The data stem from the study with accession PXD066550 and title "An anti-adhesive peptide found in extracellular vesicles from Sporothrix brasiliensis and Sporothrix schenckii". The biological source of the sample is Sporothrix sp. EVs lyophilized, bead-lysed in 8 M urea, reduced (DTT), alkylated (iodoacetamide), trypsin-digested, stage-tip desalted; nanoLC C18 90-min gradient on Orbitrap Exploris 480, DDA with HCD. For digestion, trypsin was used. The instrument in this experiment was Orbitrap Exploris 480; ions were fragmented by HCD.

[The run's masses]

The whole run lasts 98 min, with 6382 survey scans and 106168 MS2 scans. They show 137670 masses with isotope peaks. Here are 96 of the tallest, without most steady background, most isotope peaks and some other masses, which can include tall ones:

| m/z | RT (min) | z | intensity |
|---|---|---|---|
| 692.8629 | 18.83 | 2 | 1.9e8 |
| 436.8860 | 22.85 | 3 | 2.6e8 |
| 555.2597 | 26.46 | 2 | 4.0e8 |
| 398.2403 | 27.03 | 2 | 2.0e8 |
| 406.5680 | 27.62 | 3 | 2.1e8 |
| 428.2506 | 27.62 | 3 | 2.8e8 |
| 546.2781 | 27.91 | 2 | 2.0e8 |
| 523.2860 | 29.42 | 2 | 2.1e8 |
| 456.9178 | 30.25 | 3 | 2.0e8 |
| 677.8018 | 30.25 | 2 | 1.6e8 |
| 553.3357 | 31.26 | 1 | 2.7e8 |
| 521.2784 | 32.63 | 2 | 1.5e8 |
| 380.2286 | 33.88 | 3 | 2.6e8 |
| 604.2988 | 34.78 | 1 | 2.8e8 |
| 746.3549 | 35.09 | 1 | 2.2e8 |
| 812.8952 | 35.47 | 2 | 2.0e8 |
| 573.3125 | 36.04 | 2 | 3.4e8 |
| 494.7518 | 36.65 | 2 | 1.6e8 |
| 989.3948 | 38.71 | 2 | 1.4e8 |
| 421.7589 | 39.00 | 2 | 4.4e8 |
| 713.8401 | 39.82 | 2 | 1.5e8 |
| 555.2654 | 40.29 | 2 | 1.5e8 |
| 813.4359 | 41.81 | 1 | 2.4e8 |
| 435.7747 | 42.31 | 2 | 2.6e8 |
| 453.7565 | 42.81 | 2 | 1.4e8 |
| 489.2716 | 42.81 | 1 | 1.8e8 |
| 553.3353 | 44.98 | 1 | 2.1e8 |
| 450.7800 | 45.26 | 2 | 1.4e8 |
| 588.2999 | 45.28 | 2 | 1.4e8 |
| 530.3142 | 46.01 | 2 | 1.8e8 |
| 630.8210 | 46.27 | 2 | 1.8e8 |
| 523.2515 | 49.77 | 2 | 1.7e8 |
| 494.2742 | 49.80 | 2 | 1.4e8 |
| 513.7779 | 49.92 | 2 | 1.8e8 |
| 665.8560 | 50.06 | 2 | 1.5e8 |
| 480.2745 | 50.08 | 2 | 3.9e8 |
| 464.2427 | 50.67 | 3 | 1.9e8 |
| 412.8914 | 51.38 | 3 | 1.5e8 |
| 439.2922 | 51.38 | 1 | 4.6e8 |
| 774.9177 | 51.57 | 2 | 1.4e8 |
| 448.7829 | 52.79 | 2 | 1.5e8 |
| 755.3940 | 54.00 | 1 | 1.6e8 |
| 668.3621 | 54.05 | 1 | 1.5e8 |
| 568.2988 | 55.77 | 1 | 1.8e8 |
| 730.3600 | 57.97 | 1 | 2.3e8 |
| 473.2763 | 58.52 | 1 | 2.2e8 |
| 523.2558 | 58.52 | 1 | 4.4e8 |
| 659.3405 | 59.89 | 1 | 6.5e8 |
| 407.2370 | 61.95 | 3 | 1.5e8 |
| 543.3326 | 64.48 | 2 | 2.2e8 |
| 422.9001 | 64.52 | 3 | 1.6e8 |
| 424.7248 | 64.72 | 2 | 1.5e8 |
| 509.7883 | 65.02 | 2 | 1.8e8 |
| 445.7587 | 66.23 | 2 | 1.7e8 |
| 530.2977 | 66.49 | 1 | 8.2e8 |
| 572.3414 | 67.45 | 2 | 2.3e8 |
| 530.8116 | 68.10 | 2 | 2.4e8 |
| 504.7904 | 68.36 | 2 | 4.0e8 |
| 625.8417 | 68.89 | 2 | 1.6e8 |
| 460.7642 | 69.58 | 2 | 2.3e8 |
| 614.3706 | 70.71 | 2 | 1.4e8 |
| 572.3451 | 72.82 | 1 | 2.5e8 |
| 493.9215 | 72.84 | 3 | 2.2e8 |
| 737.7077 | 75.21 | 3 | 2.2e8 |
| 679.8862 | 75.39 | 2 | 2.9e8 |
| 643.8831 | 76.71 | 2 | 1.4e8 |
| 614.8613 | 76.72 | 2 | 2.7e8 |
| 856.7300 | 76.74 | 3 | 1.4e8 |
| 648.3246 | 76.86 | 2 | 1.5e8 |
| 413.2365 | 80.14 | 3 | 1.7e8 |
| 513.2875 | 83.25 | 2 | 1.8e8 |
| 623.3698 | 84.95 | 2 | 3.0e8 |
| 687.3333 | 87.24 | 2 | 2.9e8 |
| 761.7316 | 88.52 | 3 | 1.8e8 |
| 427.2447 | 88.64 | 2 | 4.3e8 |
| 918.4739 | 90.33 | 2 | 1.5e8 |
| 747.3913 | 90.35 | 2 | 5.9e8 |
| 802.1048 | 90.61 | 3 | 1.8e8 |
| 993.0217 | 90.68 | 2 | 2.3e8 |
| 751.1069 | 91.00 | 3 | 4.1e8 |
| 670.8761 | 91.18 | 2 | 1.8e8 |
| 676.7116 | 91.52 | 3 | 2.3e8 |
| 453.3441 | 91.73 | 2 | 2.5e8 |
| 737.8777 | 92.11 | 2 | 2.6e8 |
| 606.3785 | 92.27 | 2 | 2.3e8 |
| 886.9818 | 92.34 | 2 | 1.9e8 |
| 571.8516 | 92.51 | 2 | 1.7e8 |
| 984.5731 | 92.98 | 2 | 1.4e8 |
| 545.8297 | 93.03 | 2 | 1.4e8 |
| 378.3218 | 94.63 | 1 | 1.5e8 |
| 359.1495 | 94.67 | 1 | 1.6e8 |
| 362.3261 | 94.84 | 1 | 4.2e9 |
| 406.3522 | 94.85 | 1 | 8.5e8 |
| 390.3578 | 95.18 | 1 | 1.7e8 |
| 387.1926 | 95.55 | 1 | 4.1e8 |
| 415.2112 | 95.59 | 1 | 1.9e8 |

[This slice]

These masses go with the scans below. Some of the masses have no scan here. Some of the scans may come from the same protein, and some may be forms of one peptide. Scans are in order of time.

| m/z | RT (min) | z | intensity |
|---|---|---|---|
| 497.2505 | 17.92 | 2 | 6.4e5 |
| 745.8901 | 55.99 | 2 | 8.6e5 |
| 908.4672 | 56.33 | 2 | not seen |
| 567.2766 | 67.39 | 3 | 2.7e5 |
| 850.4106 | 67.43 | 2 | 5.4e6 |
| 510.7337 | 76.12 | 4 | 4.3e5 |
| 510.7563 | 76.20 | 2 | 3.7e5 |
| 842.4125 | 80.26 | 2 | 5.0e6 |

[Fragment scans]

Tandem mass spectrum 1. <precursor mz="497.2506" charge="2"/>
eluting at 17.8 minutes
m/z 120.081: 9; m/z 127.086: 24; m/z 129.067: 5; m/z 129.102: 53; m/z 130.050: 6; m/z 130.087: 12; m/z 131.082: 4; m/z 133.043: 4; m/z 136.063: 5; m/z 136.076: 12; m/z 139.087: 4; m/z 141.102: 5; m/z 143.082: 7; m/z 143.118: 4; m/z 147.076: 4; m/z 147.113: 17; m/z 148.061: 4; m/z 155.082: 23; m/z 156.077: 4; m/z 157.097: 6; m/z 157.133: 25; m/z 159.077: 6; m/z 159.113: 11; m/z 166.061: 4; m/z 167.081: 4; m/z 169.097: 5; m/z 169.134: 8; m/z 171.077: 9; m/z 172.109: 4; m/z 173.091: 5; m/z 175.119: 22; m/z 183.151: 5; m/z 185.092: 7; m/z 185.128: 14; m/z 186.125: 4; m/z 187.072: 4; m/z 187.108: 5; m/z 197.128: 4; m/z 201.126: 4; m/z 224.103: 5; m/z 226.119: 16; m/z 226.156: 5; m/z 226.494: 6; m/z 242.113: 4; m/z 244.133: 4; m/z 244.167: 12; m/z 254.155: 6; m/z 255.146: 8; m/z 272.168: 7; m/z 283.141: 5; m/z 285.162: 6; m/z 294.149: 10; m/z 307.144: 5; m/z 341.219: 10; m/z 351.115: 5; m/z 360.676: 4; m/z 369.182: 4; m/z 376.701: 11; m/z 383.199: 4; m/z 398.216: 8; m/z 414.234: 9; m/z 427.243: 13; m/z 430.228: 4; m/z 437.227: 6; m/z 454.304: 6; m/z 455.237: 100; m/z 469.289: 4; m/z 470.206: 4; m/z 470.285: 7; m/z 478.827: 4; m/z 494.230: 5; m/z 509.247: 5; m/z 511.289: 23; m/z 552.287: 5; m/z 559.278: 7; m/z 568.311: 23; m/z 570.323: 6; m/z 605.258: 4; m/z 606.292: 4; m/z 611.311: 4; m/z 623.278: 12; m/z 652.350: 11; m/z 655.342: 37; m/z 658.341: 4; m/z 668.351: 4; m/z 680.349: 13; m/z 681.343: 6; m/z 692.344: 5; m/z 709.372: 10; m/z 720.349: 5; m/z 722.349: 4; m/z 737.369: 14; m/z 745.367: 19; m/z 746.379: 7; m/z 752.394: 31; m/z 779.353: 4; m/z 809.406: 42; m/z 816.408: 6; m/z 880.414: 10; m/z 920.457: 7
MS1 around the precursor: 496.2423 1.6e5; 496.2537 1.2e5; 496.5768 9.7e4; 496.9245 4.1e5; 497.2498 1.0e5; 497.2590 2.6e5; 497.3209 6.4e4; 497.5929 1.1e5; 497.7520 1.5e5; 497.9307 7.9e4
Plausible peptides:
* IASVEAEM(ox)K | 90%
Interpreted peaks: {"y1": 147.113, "y2": 294.149, "y4": 494.230, "y5": 623.278, "y6": 722.349, "y8": 880.414, "b2": 185.128, "y1-H2O": 129.102, "y1-NH3": 130.087, "y4-CH4SO": 430.228, "y5-CH4SO": 559.278, "y5-H2O": 605.258, "y6-CH4SO": 658.341, "y8-CH4SO": 816.408, "b3-H2O": 254.155, "a2": 157.133, "a3": 244.167}

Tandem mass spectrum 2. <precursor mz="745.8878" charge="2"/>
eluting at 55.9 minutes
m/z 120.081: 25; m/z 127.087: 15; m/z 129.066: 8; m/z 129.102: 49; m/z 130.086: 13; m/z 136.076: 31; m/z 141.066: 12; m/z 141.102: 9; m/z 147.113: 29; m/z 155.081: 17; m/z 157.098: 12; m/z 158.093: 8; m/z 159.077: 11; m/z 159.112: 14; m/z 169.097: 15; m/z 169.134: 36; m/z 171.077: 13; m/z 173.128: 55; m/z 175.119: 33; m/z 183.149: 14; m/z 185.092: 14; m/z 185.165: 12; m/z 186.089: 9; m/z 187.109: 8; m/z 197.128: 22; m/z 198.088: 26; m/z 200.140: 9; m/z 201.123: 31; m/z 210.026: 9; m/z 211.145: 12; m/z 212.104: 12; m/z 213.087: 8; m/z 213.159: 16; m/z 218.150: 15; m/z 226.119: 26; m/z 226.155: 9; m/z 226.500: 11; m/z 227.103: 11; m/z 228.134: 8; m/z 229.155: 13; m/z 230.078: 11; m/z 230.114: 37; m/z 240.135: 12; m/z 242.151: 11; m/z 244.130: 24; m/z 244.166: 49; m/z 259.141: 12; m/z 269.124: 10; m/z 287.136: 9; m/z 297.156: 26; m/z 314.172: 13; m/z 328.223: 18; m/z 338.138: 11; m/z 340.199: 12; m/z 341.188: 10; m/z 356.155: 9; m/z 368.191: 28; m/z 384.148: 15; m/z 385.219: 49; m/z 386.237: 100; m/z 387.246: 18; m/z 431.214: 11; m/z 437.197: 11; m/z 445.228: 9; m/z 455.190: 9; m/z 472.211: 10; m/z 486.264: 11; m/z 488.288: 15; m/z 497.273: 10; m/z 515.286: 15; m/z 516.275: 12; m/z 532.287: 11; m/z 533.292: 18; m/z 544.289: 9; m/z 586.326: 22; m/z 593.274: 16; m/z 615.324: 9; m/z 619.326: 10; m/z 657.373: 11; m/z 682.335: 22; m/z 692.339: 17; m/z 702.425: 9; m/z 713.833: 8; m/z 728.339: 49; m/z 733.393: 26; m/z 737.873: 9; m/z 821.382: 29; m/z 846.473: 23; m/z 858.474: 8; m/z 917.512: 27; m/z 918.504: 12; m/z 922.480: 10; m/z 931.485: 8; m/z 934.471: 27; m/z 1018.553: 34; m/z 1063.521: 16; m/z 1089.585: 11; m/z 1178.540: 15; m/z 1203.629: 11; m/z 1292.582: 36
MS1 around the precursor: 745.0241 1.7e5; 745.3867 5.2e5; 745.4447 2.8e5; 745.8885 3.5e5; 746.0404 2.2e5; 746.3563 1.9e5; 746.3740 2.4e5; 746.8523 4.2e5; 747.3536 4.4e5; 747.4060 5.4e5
Plausible peptides:
* GTGANATALFAEPAAK at M+1 | 99%
Interpreted peaks: {"y1": 147.113, "y2": 218.150, "y4": 386.237, "y5": 515.286, "y6": 586.326, "y7": 733.393, "y8": 846.473, "y9": 917.512, "y10": 1018.553, "y11": 1089.585, "y12": 1203.629, "b2": 159.077, "b4": 287.136, "b6": 472.211, "y1-H2O": 129.102, "y1-NH3": 130.086, "y2-H2O": 200.140, "y2-NH3": 201.123, "y5-H2O": 497.273, "b2-H2O": 141.066, "b3-H2O": 198.088, "b4-H2O": 269.124, "b5-NH3": 384.148, "b6-NH3": 455.190, "a4": 259.141, "int TGA-H2O": 212.104, "int ATA-H2O": 226.119, "int TGA": 230.114, "int PAA": 240.135, "int ATA": 244.130, "imm F": 120.081}

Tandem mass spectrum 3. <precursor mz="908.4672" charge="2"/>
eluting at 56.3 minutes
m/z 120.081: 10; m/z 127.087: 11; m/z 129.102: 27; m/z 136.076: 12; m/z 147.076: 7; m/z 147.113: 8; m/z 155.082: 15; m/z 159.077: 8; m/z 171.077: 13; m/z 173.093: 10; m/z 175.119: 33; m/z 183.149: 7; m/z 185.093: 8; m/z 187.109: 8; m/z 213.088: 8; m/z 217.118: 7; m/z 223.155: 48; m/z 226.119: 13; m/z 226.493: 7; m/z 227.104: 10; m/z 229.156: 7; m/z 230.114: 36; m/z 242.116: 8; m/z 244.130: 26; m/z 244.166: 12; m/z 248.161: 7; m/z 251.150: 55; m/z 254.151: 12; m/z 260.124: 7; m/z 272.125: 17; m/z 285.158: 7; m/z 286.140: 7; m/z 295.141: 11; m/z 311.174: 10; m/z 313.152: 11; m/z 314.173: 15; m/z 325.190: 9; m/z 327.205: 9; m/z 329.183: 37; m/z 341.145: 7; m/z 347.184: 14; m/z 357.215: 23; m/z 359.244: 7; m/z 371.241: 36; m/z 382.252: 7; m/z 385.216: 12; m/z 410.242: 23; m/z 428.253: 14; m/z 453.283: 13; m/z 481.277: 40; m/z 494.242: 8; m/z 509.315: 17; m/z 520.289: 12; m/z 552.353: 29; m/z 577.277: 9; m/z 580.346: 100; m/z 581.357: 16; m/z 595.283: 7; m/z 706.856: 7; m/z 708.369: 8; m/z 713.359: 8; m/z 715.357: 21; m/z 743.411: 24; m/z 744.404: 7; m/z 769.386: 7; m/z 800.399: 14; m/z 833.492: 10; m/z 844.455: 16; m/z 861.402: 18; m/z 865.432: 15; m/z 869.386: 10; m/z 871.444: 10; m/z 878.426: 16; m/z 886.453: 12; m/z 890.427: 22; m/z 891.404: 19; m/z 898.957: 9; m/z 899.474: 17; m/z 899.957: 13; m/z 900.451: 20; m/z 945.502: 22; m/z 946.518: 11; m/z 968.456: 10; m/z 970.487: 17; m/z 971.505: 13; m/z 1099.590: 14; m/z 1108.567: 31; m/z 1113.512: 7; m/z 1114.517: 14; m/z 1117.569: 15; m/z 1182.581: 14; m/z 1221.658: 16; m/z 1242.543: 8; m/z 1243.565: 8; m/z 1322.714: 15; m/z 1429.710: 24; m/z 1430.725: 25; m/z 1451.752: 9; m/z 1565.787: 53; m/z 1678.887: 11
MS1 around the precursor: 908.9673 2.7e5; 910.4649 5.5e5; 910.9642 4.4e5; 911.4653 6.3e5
Plausible peptides:
* HLNETLYTSPSAE(me)ALR | 50%
Interpreted peaks: {"y1": 175.119, "y3": 359.244, "y8": 844.455, "y9": 945.502, "y10": 1108.567, "y11": 1221.658, "y12": 1322.714, "y13": 1451.752, "y14": 1565.787, "y15": 1678.887, "b2": 251.150, "b4": 494.242, "b5": 595.283, "b6": 708.369, "b7": 871.444, "b3-H2O": 347.184, "b5-H2O": 577.277, "a2": 223.155, "precursor-H2O++": 899.474, "precursor-NH3++": 899.957, "int SPS": 272.125, "int TSP": 286.140, "imm Y": 136.076, "precursor-NH3++ 13C": 900.451}

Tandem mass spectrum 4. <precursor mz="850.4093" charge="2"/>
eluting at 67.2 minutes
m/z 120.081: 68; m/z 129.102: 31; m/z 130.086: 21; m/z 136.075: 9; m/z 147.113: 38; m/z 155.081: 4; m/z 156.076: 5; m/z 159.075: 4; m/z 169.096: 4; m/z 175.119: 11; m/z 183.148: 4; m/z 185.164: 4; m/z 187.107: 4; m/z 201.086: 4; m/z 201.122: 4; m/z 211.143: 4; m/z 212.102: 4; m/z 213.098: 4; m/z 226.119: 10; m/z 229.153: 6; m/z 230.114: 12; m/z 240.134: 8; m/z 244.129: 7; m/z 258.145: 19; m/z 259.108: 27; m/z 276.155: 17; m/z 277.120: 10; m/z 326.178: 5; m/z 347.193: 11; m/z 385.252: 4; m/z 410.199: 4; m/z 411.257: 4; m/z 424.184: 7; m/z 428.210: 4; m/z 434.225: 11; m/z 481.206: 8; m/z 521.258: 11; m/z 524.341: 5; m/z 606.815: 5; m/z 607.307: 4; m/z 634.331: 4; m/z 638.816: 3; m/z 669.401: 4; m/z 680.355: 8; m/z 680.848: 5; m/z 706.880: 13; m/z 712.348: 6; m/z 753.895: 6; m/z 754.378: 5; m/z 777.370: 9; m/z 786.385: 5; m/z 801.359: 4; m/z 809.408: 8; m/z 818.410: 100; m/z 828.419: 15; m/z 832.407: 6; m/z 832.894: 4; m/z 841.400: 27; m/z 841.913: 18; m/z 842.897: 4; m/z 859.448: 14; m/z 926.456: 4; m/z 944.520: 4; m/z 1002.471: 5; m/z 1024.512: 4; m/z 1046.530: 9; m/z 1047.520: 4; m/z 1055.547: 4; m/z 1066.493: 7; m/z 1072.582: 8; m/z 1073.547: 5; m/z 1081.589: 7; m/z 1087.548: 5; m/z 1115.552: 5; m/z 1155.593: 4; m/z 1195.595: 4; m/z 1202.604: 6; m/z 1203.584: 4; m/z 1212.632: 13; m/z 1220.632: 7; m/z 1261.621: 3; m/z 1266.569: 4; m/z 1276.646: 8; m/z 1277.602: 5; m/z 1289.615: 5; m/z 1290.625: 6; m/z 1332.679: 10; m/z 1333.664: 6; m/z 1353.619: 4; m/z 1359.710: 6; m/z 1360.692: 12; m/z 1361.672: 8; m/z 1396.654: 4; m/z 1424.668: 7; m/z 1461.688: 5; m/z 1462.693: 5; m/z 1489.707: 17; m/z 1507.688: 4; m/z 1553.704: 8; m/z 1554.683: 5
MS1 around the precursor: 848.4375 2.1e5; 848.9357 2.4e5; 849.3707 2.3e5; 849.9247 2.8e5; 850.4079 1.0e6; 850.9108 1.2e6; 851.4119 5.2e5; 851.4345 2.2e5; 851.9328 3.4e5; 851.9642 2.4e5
Plausible peptides:
* (ac)-SFFGM(ox)GRPQLSSAEK | 99%
Interpreted peaks: {"y1": 147.113, "y2": 276.155, "y3": 347.193, "y4": 434.225, "y5": 521.258, "y6": 634.331, "y8": 859.448, "y10": 1072.582, "y12": 1276.646, "y12++": 638.816, "y13++": 712.348, "b2": 277.120, "b3": 424.184, "b4": 481.206, "b9": 1066.493, "b11": 1266.569, "b12": 1353.619, "b13": 1424.668, "b14": 1553.704, "b14++": 777.370, "y1-H2O": 129.102, "y1-NH3": 130.086, "y2-H2O": 258.145, "y10-NH3": 1055.547, "y11-NH3": 1202.604, "y12-CH4SO": 1212.632, "y13-CH4SO": 1359.710, "y13-CH4SO++": 680.355, "b2-H2O": 259.108, "b14-CH4SO": 1489.707, "precursor-CH4SO++": 818.410, "precursor-H2O++": 841.400, "precursor-NH3++": 841.913, "int SA": 159.075, "int AE": 201.086, "int LS": 201.122, "int PQ": 226.119, "imm F": 120.081}

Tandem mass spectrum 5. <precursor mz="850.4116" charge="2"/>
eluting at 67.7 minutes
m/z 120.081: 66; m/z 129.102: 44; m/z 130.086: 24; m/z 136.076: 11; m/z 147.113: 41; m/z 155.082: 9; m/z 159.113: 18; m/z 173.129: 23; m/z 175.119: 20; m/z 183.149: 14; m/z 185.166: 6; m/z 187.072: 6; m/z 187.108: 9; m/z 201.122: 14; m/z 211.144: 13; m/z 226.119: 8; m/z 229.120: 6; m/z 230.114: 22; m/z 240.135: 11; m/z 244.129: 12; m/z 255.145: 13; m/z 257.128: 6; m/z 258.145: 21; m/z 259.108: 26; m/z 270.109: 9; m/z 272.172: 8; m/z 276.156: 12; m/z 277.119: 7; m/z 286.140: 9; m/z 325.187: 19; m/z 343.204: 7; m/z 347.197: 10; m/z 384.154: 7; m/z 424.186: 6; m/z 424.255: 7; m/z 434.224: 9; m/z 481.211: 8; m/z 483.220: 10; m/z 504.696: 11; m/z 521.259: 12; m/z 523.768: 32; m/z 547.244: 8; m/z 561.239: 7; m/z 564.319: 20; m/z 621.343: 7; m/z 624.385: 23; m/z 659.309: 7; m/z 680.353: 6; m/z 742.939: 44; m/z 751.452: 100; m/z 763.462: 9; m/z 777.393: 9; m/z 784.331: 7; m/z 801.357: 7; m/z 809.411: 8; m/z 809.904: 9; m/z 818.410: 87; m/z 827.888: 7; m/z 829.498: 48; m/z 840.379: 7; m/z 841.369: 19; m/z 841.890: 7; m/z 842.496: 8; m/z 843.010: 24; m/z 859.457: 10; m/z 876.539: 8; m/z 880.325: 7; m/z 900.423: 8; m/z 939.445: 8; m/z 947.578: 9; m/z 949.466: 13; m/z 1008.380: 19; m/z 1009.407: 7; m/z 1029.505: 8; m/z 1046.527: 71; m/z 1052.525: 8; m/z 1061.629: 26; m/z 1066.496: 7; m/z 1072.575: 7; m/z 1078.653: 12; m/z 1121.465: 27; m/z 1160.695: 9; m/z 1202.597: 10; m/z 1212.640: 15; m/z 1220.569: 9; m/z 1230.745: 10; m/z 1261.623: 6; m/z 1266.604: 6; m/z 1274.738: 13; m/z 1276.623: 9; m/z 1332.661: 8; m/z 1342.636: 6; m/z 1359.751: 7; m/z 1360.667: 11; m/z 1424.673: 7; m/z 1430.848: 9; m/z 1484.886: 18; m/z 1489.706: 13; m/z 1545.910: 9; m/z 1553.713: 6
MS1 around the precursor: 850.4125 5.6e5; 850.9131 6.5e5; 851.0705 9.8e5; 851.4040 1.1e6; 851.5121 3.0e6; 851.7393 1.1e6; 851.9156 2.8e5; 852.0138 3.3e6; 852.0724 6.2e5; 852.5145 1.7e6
The same precursor as scan 4. Shared peaks include that scan's y1, y2, y3, y4, y5, y8, y10 and y12.
Plausible peptides:
* (ac)-SFFGM(ox)GRPQLSSAEK | 99%
Interpreted peaks: {"y1": 147.113, "y2": 276.156, "y3": 347.197, "y4": 434.224, "y5": 521.259, "y8": 859.457, "y10": 1072.575, "y12": 1276.623, "b2": 277.119, "b3": 424.186, "b4": 481.211, "b7": 841.369, "b9": 1066.496, "b11": 1266.604, "b13": 1424.673, "b14": 1553.713, "y1-H2O": 129.102, "y1-NH3": 130.086, "y2-H2O": 258.145, "y11-NH3": 1202.597, "y12-CH4SO": 1212.640, "b2-H2O": 259.108, "b13-CH4SO": 1360.667, "b14-CH4SO": 1489.706, "precursor-CH4SO++": 818.410, "precursor-NH3++": 841.890, "imm F": 120.081}

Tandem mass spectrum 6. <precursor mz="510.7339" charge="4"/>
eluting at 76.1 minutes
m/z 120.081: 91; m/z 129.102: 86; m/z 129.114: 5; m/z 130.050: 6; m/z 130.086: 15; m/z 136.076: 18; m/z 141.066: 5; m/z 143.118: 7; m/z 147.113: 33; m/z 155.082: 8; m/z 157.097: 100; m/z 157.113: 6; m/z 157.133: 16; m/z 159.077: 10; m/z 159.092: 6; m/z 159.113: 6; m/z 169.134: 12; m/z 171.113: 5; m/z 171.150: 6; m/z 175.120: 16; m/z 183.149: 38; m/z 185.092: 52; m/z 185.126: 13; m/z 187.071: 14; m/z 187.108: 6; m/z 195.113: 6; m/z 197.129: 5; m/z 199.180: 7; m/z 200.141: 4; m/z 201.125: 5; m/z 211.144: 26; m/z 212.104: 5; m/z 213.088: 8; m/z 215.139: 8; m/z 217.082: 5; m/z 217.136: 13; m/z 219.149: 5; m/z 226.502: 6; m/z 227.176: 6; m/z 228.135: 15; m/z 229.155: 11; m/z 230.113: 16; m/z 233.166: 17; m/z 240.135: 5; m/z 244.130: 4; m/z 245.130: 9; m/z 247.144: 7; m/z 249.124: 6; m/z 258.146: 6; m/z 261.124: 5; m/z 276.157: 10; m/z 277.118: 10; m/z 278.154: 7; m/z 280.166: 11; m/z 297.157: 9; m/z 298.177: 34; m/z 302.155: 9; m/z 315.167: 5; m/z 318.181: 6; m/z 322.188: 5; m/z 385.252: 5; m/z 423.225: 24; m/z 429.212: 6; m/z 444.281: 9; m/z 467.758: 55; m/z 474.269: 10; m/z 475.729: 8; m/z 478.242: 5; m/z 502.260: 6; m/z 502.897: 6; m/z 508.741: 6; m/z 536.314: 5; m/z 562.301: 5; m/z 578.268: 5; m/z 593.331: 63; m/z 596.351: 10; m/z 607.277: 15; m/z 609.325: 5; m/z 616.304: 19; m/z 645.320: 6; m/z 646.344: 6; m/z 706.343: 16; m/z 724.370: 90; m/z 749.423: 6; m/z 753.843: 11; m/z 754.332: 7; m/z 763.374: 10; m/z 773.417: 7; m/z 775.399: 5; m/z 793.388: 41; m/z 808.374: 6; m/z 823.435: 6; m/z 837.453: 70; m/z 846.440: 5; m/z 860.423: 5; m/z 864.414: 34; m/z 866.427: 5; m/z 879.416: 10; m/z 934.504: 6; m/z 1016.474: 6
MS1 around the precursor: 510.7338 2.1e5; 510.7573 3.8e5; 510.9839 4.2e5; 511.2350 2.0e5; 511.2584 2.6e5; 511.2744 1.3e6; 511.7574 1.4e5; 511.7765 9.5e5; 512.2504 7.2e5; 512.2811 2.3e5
Plausible peptides:
* LFGESPDMFHAYHEGFR | 90%
Interpreted peaks: {"y1": 175.120, "y2": 322.188, "y5": 645.320, "y6": 808.374, "y7": 879.416, "y8": 1016.474, "y8++": 508.741, "y12++": 753.843, "y12+++": 502.897, "b3": 318.181, "b4-H2O": 429.212, "a2": 233.166, "imm F": 120.081, "imm R": 129.114, "imm Y": 136.076}

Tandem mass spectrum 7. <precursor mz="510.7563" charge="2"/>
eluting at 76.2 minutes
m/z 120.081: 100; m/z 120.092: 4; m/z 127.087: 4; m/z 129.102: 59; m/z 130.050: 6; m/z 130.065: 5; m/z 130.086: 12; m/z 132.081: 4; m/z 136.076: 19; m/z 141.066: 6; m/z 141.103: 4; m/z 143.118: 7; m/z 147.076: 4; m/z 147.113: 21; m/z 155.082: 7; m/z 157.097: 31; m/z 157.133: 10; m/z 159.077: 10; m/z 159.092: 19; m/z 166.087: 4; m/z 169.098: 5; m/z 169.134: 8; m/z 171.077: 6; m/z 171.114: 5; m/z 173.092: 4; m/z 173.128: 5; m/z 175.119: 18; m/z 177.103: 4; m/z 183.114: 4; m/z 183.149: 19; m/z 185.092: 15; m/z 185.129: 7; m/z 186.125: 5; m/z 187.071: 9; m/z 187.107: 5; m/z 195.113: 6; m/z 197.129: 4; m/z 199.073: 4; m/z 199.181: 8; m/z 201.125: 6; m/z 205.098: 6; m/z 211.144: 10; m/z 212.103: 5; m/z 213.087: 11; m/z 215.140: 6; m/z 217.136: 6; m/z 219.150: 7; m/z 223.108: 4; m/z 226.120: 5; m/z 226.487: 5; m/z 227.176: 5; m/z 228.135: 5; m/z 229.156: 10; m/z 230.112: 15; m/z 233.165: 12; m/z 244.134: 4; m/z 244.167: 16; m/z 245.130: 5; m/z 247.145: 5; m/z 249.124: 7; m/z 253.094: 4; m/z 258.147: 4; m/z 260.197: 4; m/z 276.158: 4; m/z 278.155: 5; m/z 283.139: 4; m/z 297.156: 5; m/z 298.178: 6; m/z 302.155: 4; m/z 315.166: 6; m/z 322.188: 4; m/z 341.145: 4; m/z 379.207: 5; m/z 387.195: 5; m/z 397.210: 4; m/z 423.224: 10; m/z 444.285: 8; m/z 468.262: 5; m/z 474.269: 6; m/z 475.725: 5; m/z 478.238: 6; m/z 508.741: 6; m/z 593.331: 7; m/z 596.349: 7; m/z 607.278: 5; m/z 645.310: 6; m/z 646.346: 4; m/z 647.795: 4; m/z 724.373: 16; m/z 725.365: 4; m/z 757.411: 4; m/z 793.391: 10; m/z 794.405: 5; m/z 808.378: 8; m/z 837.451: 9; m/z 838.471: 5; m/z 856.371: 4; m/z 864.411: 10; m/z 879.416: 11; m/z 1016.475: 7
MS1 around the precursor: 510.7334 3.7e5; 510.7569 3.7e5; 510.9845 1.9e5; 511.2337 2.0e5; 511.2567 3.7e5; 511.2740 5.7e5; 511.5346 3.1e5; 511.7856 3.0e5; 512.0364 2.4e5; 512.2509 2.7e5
Plausible peptides:
* (carb)-IASVEAEMK | 85%
Interpreted peaks: {"y1": 147.113, "y2": 278.155, "y4": 478.238, "y5": 607.278, "y7": 793.391, "y8": 864.411, "b1": 157.097, "b2": 228.135, "b3": 315.166, "y1-NH3": 130.086, "b3-H2O": 297.156, "b8-H2O": 856.371, "a1": 129.102, "int ASV": 258.147}

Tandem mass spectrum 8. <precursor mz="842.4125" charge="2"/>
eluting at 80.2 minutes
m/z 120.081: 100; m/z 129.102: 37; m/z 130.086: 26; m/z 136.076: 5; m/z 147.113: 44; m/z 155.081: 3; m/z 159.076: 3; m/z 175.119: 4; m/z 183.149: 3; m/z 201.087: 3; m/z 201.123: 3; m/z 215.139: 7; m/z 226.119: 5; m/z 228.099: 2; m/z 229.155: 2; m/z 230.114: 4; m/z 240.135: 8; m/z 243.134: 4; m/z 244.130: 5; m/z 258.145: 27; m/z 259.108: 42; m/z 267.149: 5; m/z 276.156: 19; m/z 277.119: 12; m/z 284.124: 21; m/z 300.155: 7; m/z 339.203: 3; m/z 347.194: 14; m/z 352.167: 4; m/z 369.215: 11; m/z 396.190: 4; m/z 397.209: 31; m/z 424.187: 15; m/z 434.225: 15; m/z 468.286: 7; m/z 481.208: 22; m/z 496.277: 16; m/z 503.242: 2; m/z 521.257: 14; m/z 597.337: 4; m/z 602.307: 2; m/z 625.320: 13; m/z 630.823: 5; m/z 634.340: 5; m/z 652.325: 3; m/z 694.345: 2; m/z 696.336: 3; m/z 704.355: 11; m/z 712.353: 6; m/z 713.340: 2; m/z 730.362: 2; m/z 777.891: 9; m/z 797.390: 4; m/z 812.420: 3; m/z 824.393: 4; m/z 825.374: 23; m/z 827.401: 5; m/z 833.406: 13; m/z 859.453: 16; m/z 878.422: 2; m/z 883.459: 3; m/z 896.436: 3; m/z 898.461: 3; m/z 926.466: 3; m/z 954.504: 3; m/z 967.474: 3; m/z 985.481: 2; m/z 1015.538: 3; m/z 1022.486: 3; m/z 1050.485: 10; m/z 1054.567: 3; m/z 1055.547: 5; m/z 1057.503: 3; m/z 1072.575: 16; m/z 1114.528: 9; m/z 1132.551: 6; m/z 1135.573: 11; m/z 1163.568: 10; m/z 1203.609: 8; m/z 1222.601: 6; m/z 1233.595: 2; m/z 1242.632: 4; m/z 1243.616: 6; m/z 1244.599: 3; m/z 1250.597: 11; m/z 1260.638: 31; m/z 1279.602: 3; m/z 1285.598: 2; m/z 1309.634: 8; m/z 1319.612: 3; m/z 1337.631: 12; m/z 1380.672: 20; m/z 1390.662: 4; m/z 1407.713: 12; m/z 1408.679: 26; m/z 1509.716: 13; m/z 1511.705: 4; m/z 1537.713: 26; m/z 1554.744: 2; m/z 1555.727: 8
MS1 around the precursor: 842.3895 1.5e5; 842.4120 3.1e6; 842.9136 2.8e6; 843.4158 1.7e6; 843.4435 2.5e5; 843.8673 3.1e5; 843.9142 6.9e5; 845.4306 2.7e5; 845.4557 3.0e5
Compared with scan 4, this peptide measures about 15.99 Da lighter. Shared peaks include that scan's y1, y2, y3, y4, y5, y6, y8 and y10. Shifted by that mass: scan 4's b9 to 1050.485, b11 to 1250.597, b12 to 1337.631, b13 to 1408.679, b14 to 1537.713.
Plausible peptides:
* (ac)-SFFGMGRPQLSSAEK | 99%
Interpreted peaks: {"y1": 147.113, "y2": 276.156, "y3": 347.194, "y4": 434.225, "y5": 521.257, "y6": 634.340, "y8": 859.453, "y10": 1072.575, "y11": 1203.609, "y11++": 602.307, "y12": 1260.638, "y12++": 630.823, "y13": 1407.713, "y13++": 704.355, "y14++": 777.891, "b2": 277.119, "b3": 424.187, "b4": 481.208, "b7": 825.374, "b9": 1050.485, "b10": 1163.568, "b11": 1250.597, "b12": 1337.631, "b13": 1408.679, "b14": 1537.713, "y1-H2O": 129.102, "y1-NH3": 130.086, "y2-H2O": 258.145, "y5-H2O": 503.242, "y10-H2O": 1054.567, "y10-NH3": 1055.547, "y12-H2O": 1242.632, "y12-NH3": 1243.616, "b2-H2O": 259.108, "b12-H2O": 1319.612, "b13-H2O": 1390.662, "a3": 396.190, "a9": 1022.486, "a10": 1135.573, "a11": 1222.601, "a12": 1309.634, "a13": 1380.672, "a14": 1509.716, "precursor-H2O++": 833.406, "int SA": 159.076, "int AE": 201.087, "int LS": 201.123, "int PQ": 226.119, "int PQL": 339.203, "int FFG": 352.167, "imm F": 120.081}

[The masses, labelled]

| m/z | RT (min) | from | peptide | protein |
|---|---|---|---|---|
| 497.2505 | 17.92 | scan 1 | IASVEAEM(ox)K | TIM10 |
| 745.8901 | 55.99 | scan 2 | GTGANATALFAEPAAK at M+1 | RRP8 |
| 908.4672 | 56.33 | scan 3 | HLNETLYTSPSAE(me)ALR (uncertain) | RRP8, if the peptide is right |
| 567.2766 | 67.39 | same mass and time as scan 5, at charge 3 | (ac)-SFFGM(ox)GRPQLSSAEK | TIM10 |
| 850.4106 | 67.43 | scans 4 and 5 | (ac)-SFFGM(ox)GRPQLSSAEK | TIM10 |
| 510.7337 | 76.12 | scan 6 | LFGESPDMFHAYHEGFR | RRP8 |
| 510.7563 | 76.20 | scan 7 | (carb)-IASVEAEMK | TIM10 |
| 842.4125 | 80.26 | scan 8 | (ac)-SFFGMGRPQLSSAEK | TIM10 |

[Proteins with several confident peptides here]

- Scans 1, 4, 5, 7 and 8: 2 peptides of Mitochondrial import inner membrane translocase subunit TIM10 (TIM10, A0ABP0DVS1, Sporothrix epigloea). These scans cover residues 68-91 of its 164 residues.
- Scans 2 and 6: 2 peptides of 25S rRNA (Adenine645-N1)-methyltransferase (RRP8, A0ABP0BAW2, Sporothrix eucalyptigena). These scans cover residues 36-51 and 294-310 of its 663 residues. Scan 3 may belong here too.